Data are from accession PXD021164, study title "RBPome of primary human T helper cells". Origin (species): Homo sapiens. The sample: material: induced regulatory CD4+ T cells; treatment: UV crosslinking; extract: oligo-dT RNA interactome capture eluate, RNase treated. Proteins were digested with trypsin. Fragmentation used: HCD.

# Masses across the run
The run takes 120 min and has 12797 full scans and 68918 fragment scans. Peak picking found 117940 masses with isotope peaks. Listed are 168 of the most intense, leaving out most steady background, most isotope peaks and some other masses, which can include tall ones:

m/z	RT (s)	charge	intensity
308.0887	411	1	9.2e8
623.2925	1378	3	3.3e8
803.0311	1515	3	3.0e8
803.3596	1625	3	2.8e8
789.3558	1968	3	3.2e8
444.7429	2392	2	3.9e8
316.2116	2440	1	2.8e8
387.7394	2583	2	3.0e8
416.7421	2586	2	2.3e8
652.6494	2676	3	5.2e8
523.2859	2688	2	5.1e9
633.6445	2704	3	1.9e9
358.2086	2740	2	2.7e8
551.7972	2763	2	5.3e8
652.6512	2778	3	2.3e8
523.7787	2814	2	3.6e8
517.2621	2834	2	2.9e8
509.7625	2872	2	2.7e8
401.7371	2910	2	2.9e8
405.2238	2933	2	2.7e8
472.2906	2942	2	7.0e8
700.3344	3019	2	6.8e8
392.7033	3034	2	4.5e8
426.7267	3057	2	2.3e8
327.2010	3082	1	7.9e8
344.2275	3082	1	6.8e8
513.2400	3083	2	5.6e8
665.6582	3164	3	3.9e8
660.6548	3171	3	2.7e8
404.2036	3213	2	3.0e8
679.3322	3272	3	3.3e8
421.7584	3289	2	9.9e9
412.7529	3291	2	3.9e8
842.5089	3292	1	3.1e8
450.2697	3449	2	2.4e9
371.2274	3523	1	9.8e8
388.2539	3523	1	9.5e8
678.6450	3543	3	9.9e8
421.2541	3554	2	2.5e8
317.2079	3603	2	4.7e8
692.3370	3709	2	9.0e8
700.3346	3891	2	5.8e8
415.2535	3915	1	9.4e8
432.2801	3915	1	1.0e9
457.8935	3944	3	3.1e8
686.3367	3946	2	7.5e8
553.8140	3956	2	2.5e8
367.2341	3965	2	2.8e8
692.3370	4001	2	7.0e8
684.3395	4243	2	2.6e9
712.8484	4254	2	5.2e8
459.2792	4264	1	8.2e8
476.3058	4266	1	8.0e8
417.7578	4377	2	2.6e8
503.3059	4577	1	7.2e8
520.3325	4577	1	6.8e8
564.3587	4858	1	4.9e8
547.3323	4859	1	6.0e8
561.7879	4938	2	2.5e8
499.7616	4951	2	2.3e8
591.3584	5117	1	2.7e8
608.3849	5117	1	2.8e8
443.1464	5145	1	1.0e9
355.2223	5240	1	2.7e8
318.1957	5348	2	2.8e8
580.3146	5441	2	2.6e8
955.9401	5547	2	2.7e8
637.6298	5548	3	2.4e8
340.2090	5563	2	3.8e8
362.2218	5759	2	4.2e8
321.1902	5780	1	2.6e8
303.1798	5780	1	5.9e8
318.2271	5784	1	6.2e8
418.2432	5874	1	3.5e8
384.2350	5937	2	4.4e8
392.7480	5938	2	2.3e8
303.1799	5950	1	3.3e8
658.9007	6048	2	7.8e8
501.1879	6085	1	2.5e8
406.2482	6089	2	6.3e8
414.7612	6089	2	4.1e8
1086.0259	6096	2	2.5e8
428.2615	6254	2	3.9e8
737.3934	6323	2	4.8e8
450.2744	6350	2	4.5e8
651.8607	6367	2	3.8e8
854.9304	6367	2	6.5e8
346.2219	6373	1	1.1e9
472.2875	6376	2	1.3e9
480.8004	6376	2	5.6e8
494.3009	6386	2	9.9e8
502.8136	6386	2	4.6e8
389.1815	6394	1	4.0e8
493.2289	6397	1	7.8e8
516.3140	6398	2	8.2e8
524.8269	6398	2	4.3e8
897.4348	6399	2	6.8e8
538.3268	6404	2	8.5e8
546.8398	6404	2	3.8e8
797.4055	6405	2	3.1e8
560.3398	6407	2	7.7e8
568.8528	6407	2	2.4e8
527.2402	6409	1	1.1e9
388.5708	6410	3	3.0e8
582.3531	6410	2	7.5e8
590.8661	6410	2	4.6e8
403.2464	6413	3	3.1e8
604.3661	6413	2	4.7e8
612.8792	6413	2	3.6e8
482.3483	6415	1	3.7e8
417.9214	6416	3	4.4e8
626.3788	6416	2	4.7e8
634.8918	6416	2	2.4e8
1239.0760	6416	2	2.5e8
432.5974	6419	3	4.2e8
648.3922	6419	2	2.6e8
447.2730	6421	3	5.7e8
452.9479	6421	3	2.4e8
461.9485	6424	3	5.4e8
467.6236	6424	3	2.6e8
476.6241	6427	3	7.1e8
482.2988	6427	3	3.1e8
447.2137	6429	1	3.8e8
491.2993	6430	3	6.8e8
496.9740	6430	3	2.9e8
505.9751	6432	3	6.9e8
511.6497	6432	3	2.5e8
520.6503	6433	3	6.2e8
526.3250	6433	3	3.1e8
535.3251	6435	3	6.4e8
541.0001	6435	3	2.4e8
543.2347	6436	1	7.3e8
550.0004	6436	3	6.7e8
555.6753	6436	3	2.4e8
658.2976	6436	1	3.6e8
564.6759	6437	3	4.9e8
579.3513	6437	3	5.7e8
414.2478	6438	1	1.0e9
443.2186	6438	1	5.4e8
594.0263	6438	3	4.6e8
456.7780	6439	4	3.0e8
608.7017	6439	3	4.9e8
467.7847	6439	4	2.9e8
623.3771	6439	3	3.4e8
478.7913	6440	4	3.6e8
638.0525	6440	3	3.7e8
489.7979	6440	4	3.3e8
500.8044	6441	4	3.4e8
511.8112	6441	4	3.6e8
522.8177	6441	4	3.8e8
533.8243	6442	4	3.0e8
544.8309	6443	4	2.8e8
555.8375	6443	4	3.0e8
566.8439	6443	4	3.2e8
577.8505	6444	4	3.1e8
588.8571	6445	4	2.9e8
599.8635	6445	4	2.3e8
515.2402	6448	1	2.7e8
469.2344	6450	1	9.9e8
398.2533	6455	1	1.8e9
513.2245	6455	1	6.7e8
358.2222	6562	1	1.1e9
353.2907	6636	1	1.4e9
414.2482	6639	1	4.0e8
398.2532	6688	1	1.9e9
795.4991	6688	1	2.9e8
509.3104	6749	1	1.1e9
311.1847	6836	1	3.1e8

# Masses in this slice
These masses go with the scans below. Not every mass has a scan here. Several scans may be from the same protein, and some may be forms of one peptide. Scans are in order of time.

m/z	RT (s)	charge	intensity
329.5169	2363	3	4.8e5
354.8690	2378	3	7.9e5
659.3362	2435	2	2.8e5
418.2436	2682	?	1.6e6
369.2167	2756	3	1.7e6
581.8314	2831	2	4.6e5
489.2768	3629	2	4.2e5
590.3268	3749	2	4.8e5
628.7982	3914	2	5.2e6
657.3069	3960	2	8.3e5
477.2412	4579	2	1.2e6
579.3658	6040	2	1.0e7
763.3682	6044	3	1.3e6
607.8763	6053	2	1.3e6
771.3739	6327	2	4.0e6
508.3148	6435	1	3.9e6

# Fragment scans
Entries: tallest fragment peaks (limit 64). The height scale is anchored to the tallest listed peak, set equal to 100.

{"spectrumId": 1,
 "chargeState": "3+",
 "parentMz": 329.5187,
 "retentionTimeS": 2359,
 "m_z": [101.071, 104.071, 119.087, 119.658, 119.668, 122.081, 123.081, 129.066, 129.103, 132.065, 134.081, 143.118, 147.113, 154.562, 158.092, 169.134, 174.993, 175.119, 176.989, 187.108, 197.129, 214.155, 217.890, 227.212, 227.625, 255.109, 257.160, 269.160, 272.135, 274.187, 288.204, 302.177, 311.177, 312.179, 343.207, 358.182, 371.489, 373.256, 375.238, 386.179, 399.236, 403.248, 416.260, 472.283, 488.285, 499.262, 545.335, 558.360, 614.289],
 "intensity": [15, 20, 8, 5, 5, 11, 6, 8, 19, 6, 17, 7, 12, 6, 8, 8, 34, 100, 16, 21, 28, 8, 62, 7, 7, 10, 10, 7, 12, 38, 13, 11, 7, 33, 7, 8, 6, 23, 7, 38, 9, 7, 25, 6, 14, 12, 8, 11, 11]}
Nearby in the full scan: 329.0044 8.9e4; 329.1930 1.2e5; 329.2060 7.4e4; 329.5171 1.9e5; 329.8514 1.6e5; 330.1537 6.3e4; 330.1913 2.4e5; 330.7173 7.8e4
Fragment ions: 175.119 y1; 274.187 y2; 386.179 b3; 373.256 y3; 488.285 y4; 272.135 b2; 499.262 b4; 614.289 b5; 257.160 y2-NH3; 255.109 b2-NH3; 158.092 y1-NH3; 358.182 a3
Ranking: {"DRNLDVVR": "99%"}

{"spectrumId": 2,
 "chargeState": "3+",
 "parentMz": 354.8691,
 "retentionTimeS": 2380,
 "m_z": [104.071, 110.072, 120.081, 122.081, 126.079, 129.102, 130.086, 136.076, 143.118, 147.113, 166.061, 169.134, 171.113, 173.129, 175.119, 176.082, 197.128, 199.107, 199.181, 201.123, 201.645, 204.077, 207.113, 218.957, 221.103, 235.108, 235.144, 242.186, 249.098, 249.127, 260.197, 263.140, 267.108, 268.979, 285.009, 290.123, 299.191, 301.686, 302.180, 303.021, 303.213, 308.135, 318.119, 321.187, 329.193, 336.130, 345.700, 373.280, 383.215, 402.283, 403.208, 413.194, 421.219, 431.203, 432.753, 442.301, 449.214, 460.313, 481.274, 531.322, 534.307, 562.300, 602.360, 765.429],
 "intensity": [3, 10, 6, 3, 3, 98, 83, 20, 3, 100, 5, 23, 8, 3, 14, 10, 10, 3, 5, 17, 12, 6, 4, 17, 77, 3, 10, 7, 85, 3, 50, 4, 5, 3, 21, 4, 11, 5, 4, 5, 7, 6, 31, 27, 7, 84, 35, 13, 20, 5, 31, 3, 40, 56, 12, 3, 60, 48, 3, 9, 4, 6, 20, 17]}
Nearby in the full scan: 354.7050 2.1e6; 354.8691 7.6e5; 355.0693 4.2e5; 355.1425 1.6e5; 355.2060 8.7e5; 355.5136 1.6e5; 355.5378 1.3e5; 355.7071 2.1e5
Fragment ions: 321.187 y8+++; 383.215 y6++; 136.076 immonium Y; 602.360 y5; 765.429 y6; 175.119 y1; 201.645 y3++; 432.753 y7++; 531.322 y4; 171.113 a2; 303.213 y2; 301.686 y5++; 402.283 y3; 481.274 y8++; 199.107 b2
Ranking: {"TPVYAEVKR": "90%"}

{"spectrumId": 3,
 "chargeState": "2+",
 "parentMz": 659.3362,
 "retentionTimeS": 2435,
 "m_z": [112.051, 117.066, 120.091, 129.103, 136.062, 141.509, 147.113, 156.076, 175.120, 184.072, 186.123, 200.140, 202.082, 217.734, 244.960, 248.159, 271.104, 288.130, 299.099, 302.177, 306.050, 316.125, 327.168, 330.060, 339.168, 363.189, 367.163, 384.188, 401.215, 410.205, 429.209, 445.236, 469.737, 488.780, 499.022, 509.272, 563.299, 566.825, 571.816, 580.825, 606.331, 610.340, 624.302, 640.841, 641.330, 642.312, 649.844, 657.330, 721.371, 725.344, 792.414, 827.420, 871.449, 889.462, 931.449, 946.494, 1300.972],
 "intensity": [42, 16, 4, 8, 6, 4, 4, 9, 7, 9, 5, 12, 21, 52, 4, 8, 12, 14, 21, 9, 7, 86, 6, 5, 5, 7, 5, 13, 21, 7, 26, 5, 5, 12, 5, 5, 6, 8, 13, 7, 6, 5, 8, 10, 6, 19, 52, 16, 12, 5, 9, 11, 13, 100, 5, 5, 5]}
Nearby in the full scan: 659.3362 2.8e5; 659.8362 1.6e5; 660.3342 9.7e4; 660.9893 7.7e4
Fragment ions: 889.462 y9; 316.125 b3; 429.209 b4; 401.215 a4; 202.082 b2; 299.099 b3-NH3; 117.066 a1; 288.130 a3; 871.449 y9-H2O; 721.371 y7; 792.414 y8; 184.072 b2-H2O; 248.159 y2; 129.103 y1-H2O; 363.189 y3; 327.168 internal PAGT; 563.299 y5; 445.236 y9++; 147.113 y1
Ranking: {"[Carbamidomethyl]-SGNIPAGTTVDTK": "70%"}

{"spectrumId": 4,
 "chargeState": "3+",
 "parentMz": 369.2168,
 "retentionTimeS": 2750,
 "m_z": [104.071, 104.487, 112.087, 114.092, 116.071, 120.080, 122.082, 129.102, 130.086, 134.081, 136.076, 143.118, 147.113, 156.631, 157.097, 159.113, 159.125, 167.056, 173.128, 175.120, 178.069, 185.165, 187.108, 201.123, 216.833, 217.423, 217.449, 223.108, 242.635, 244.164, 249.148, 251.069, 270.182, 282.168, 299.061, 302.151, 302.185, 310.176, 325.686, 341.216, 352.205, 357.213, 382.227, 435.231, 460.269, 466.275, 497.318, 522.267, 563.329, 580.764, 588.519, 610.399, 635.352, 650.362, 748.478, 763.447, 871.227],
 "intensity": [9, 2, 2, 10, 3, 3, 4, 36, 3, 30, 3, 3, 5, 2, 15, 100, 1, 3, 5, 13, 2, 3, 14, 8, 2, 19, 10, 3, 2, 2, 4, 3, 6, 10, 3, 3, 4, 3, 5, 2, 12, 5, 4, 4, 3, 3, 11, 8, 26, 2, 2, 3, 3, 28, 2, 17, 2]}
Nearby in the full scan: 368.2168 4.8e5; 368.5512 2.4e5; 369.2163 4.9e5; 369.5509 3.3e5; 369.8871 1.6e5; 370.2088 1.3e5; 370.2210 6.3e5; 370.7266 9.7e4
Fragment ions: 159.113 a2; 129.102 y1-H2O; 650.362 y5; 563.329 y4; 763.447 y6; 157.097 internal VG; 187.108 b2; 282.168 y4++; 201.123 internal IS; 270.182 internal GVI; 173.128 internal IS-CO; 357.213 internal GVIS; 147.113 y1; 325.686 y5++; 382.227 y6++; 460.269 y8++; 130.086 y1-NH3; 466.275 y3; 136.076 immonium Y; 112.087 immonium R-NH3
Ranking: {"SVGVISPYRK": "99%"}

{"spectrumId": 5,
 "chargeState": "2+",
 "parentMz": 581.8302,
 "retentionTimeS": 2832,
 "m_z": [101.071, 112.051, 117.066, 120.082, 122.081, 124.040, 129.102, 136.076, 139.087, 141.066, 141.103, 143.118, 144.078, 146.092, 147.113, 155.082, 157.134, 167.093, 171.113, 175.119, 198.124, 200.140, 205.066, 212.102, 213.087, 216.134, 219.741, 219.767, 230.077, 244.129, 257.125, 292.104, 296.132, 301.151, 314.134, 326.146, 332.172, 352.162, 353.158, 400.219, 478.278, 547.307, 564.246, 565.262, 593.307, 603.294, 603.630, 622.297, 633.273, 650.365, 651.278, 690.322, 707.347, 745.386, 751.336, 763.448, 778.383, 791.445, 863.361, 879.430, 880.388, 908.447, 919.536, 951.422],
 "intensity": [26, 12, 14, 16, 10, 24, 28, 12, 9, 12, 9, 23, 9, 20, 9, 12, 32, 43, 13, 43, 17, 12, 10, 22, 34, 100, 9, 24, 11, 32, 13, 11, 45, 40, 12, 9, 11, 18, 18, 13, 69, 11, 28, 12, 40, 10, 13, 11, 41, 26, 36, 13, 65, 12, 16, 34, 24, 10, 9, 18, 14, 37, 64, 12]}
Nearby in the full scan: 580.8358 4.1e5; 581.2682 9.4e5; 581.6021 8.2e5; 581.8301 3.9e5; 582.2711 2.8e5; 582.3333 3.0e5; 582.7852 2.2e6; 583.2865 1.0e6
Fragment ions: 216.134 a2; 919.536 y8; 301.151 b3; 763.448 y6; 244.129 b2; 129.102 y1-H2O; 650.365 y5; 117.066 a1; 400.219 b4; 136.076 immonium Y; 147.113 y1
Ranking: {"[Carbamidomethyl]-SVGVISPYRK": "35%"}

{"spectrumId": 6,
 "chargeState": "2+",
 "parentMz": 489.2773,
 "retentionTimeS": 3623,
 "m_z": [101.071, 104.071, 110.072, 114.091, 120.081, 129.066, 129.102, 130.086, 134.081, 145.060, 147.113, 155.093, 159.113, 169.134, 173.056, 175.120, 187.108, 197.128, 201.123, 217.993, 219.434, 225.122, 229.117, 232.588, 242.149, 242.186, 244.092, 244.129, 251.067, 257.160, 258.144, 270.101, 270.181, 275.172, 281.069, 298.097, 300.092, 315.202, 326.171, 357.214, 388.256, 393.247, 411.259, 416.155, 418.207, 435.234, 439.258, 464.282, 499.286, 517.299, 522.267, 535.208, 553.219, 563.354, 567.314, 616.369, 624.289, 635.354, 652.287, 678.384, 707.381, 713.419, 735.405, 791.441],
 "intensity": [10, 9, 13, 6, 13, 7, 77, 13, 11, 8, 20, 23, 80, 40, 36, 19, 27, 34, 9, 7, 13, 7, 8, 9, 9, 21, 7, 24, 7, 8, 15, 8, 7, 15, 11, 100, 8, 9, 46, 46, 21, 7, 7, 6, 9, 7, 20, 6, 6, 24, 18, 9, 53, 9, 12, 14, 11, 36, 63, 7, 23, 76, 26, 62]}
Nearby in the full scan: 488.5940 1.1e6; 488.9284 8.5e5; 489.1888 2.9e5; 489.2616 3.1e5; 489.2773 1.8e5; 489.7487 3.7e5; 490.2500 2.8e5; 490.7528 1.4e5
Against scan 4, the neutral mass is about 128.09 Da lighter. Shared peaks include scan 4's b2. Shifted by that mass: that scan's y4 to 435.234 (y3 here), y5 to 522.267 (y4 here), y6 to 635.354 (y5 here).
Fragment ions: 159.113 a2; 791.441 y7; 357.214 internal GVIS; 635.354 y5; 187.108 b2; 244.129 b3; 175.120 y1; 522.267 y4; 418.207 y3-NH3; 435.234 y3; 270.181 internal GVI
Ranking: {"SVGVISPYR": "90%"}
Likely co-fragmented peptide: HC[Carbamidomethyl]PSAVVPVELQK (3+), giving 147.113 y1; 275.172 y2; 298.097 b2; 388.256 y3; 517.299 y4; 553.219 b5; 616.369 y5; 652.287 b6; 713.419 y6

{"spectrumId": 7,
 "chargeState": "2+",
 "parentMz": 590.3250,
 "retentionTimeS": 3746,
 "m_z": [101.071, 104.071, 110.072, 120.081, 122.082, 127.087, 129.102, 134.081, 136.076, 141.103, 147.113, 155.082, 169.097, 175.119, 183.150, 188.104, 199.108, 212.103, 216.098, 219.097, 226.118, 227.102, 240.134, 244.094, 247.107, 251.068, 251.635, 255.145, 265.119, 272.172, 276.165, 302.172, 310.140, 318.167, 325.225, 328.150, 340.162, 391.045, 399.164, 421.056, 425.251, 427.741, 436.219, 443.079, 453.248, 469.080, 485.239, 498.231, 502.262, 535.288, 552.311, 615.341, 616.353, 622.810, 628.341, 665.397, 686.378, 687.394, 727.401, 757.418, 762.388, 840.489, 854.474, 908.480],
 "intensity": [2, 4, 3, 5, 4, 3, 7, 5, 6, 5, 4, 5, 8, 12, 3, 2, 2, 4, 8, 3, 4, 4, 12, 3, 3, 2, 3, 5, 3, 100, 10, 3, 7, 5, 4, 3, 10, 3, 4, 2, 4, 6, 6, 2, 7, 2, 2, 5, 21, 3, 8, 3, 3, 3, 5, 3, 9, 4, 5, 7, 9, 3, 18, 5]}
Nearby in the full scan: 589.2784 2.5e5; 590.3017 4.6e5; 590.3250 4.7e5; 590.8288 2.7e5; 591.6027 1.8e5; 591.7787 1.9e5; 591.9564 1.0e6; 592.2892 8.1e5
Fragment ions: 272.172 y2; 175.119 y1; 340.162 b4; 552.311 b6; 453.248 b5; 436.219 b5-NH3; 155.082 b2; 498.231 y5-NH3; 628.341 y6; 908.480 b10; 255.145 y2-NH3; 727.401 y7; 212.103 b3; 425.251 a5; 840.489 y8; 127.087 a2; 244.094 internal AGD; 535.288 b6-NH3; 665.397 b7; 101.071 immonium Q
Ranking: {"PGGQLVLAGDPR": "99%"}

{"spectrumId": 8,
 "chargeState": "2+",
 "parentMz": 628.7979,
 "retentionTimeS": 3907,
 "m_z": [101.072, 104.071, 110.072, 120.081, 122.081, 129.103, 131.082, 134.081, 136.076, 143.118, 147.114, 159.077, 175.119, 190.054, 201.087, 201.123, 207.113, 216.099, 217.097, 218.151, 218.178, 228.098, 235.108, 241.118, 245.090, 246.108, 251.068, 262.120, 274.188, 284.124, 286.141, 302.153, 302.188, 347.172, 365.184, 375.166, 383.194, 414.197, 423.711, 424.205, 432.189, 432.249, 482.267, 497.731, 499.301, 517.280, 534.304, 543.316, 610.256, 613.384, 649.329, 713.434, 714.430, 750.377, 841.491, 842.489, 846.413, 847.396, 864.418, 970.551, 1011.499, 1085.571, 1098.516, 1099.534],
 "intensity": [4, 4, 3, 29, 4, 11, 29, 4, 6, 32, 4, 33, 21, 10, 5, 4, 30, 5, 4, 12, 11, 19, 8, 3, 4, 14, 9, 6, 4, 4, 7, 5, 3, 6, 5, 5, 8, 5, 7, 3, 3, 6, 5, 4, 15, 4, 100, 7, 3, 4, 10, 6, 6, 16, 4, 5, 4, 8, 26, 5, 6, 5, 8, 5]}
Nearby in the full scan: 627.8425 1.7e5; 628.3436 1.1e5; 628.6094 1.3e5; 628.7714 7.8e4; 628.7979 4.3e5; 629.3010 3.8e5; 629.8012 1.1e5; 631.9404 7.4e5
Fragment ions: 534.304 y4; 159.077 b2; 207.113 internal SF-CO; 120.081 immonium F; 131.082 a2; 864.418 y7; 175.119 y1; 228.098 b3-H2O; 750.377 y6; 246.108 b3; 649.329 y5; 1098.516 y9; 235.108 internal SF; 847.396 y7-NH3; 423.711 y7-H2O++; 1011.499 y8; 262.120 internal FN; 136.076 immonium Y; 216.099 internal NT; 375.166 b4-H2O; 274.188 y2; 846.413 y7-H2O; 497.731 y8-NH3++; 217.097 internal SF-H2O; 517.280 y4-NH3; 424.205 y7-NH3++
Ranking: {"SASFNTDPYVR": "99%"}

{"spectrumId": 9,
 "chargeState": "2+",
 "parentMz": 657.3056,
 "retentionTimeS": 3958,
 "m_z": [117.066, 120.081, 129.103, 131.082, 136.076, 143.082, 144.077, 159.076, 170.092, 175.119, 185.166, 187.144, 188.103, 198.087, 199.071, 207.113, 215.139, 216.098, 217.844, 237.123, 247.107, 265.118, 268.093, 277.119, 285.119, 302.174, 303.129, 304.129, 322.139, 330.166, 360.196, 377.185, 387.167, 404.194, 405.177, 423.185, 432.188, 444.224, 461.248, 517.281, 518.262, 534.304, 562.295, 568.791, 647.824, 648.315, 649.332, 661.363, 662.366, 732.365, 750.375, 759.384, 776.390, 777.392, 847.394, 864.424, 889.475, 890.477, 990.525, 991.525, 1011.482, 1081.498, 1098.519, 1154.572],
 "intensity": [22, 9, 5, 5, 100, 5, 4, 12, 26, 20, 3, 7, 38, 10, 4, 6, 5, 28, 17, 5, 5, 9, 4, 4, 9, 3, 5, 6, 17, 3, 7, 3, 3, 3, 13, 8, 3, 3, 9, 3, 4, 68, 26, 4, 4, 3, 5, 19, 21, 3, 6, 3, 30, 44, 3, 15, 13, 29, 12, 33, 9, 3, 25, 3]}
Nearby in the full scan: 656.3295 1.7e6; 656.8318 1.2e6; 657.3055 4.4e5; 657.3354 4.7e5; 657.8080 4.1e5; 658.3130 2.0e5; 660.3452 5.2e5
Fragment ions: 136.076 immonium Y; 534.304 y4; 188.103 a2; 216.098 b2; 1098.519 y9; 117.066 a1; 175.119 y1; 864.424 y7; 159.076 internal AS; 198.087 b2-H2O; 285.119 b3-H2O; 120.081 immonium F; 1011.482 y8; 750.375 y6; 303.129 b3; 649.332 y5; 131.082 internal AS-CO; 432.188 b4-H2O; 847.394 y7-NH3; 1081.498 y9-NH3; 517.281 y4-NH3; 732.365 y6-H2O
Ranking: {"[Carbamidomethyl]-SASFNTDPYVR": "35%"}

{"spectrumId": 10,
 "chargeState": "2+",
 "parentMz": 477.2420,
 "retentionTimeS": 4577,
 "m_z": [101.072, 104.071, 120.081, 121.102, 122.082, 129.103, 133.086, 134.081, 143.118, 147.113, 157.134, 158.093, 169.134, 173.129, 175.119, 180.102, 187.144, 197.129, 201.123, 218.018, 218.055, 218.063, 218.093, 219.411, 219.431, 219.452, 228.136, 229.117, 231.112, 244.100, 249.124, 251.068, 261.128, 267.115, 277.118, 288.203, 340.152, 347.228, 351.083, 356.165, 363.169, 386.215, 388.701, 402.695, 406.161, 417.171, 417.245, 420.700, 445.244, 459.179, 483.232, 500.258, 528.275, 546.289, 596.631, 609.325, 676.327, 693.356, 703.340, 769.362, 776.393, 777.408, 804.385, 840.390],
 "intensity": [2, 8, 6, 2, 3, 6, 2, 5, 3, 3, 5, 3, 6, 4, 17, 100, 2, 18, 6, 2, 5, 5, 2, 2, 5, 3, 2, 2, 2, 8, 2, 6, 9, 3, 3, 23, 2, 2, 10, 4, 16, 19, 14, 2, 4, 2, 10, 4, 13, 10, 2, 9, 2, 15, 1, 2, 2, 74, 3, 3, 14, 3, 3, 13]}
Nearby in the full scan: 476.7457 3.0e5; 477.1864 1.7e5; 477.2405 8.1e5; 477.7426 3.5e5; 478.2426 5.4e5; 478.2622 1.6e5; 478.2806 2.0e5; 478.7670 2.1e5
Fragment ions: 693.356 y5; 288.203 y2; 197.129 b2-CH4SO; 175.119 y1; 546.289 y4; 388.701 y6-CH4SO++; 776.393 y6-CH4SO; 840.390 y6; 445.244 precursor-CH4SO++; 417.245 y3; 261.128 b2; 120.081 immonium F; 420.700 y6++; 406.161 internal FEE; 158.093 y1-NH3; 676.327 y5-NH3; 528.275 y4-H2O
Ranking: {"LM[Oxidation]FEELR": "99%"}

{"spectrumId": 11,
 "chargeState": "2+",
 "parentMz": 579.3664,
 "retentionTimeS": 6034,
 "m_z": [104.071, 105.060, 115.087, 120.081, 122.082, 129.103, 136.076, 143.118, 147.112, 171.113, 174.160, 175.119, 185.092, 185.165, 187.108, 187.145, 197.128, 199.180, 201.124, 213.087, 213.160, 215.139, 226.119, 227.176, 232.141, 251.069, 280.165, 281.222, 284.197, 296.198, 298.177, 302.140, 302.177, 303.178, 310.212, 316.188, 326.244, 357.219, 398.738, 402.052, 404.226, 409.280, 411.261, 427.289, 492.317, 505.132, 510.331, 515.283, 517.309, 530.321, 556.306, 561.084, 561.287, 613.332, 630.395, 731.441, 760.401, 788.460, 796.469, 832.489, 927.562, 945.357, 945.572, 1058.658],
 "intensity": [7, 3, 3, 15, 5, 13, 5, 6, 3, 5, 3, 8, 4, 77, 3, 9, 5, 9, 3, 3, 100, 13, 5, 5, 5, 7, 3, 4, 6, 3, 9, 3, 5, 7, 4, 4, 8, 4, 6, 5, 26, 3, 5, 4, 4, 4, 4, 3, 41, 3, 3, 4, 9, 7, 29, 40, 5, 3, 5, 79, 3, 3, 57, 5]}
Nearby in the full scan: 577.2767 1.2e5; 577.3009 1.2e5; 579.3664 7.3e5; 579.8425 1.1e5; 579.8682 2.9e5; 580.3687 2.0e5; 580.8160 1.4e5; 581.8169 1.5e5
Fragment ions: 213.160 b2; 832.489 y8; 185.165 a2; 945.572 y9; 517.309 y5; 731.441 y7; 630.395 y6; 404.226 y4; 215.139 internal IT; 187.145 internal IT-CO; 199.180 internal LI-CO; 298.177 internal ITT-H2O; 326.244 b3; 175.119 y1; 303.178 y3; 227.176 internal LI; 1058.658 y10; 232.141 y2; 197.128 internal IT-H2O; 357.219 y7-H2O++; 510.331 b5-H2O; 316.188 internal ITT; 427.289 b4; 409.280 b4-H2O; 927.562 y9-H2O
Ranking: {"VLITTLITAGR": "99%"}

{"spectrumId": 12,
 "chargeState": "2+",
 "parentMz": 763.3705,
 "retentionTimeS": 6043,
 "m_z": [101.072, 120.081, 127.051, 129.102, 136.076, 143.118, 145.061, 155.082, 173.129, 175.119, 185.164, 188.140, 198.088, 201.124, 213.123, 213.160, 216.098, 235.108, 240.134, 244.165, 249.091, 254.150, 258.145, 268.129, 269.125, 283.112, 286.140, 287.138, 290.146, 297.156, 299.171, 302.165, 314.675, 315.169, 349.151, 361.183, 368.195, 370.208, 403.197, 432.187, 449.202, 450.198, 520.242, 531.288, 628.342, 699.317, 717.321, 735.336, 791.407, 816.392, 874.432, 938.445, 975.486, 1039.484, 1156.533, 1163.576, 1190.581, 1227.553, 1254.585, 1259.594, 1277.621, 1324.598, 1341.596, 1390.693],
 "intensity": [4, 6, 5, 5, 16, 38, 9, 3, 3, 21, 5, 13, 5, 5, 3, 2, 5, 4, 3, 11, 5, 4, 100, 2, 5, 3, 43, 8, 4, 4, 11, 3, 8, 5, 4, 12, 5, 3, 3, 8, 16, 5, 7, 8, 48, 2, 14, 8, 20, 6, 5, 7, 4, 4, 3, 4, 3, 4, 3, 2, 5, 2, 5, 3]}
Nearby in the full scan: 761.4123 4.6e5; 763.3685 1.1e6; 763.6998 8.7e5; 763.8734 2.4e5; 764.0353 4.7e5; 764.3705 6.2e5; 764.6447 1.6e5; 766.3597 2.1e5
Fragment ions: none made
Ranking: no confident match

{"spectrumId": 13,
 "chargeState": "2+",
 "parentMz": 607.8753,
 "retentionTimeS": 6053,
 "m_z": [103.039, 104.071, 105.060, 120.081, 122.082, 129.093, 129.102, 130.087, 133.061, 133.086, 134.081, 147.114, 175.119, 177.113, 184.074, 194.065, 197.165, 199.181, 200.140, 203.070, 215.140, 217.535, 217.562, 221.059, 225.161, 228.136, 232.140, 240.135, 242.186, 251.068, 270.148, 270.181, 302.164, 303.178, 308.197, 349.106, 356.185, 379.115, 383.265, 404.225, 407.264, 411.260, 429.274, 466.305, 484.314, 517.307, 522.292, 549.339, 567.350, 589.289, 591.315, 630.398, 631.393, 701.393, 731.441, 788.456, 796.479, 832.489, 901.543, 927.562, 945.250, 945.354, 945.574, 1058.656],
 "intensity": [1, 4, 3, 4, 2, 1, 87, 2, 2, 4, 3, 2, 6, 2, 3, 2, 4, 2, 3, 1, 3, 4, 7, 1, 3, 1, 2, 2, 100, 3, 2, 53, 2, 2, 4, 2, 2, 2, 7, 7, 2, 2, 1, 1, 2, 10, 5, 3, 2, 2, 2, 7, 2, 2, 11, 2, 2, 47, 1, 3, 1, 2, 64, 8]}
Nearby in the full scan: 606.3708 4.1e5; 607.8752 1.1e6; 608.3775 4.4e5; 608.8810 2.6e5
Relative to scan 11, the neutral mass is about 57.02 Da heavier. Recurring here: that scan's y3, y4, y5, y6, y7, y8, y9 and y10. Shifted by that mass: that scan's b2 to 270.181, b3 to 383.265, b4 to 484.314.
Fragment ions: 242.186 a2; 129.102 a1; 945.574 y9; 270.181 b2; 832.489 y8; 731.441 y7; 517.307 y5; 1058.656 y10; 383.265 b3; 630.398 y6; 404.225 y4; 175.119 y1; 215.140 internal IT; 927.562 y9-H2O; 303.178 y3; 567.350 b5-H2O; 232.140 y2; 484.314 b4; 429.274 internal LITT; 466.305 b4-H2O
Ranking: {"[Carbamidomethyl]-VLITTLITAGR": "80%"}

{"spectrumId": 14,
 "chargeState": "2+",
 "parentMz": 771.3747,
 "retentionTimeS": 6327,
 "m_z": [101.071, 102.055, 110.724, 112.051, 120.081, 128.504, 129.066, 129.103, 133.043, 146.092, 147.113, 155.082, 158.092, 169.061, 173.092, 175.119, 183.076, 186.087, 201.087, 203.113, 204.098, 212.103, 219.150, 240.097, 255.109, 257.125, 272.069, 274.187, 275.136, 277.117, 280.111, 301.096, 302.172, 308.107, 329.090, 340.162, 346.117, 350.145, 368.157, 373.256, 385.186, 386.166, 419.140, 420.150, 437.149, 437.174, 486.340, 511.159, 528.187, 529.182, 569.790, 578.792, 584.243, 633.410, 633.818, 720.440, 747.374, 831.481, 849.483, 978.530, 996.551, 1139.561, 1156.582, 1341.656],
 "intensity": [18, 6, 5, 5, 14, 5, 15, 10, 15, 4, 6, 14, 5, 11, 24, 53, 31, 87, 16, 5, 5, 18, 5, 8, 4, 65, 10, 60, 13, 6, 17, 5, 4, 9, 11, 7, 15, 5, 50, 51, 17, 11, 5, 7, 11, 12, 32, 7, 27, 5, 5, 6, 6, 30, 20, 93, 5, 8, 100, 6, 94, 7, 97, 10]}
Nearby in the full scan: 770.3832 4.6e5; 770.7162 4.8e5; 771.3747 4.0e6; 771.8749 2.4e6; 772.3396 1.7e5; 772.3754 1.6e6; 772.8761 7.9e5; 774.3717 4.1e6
Fragment ions: 849.483 y7; 1156.582 y9; 996.551 y8; 720.440 y6; 186.087 internal GQ; 257.125 internal AGQ; 274.187 y2; 175.119 y1; 373.256 y3; 368.157 b4-H2O; 486.340 y4; 183.076 b2-H2O; 633.410 y5; 528.187 b5-H2O; 173.092 a2; 633.818 y10-H2O++; 101.071 immonium Q; 280.111 internal C[Carbamidomethyl]F-CO; 201.087 b2; 346.117 internal GQC[Carbamidomethyl]; 129.066 internal AG; 133.043 immonium C(cam); 120.081 immonium F; 437.149 internal C[Carbamidomethyl]FE; 386.166 b4; 1341.656 y11; 308.107 internal C[Carbamidomethyl]F; 831.481 y7-H2O; 240.097 b3-H2O; 1139.561 y9-NH3; 277.117 internal FE; 578.792 y9++; 102.055 a1; 158.092 y1-NH3; 419.140 internal C[Carbamidomethyl]FE-H2O; 569.790 y9-H2O++
Ranking: {"EAGQC[Carbamidomethyl]FESFLVVR": "99%"}

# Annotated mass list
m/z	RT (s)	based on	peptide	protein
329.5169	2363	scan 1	DRNLDVVR	RBM42
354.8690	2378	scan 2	TPVYAEVKR	AGO2 (or a close relative)
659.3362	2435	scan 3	[Carbamidomethyl]-SGNIPAGTTVDTK (uncertain)	AGO2, if the peptide is right
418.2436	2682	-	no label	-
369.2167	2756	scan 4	SVGVISPYRK	MOV10
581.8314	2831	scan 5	[Carbamidomethyl]-SVGVISPYRK (only a guess)	MOV10, if the peptide is right
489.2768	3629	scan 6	SVGVISPYR	MOV10
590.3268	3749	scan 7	PGGQLVLAGDPR	MOV10
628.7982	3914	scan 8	SASFNTDPYVR	AGO2
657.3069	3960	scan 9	[Carbamidomethyl]-SASFNTDPYVR (only a guess)	AGO2, if the peptide is right
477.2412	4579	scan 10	LM[Oxidation]FEELR	RTCB
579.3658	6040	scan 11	VLITTLITAGR	MOV10
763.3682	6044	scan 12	no label	-
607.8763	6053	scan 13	[Carbamidomethyl]-VLITTLITAGR (uncertain)	MOV10, if the peptide is right
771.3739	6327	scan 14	EAGQC[Carbamidomethyl]FESFLVVR	MOV10
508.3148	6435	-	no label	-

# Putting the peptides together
- Scans 2 and 8: 2 peptides of Protein argonaute-2 (AGO2, Q9UKV8). These scans cover residues 385-395 and 526-534 of its 859 residues. 1 of the peptides could also come from a close relative. Scans 3 and 9 may belong here too.
- Scans 4, 6, 7, 11 and 14: 5 peptides of Helicase MOV-10 (MOV10, Q9HCE1). These scans cover residues 12-24, 618-628, 671-682 and 826-835 of its 1003 residues. Scans 5 and 13 may belong here too.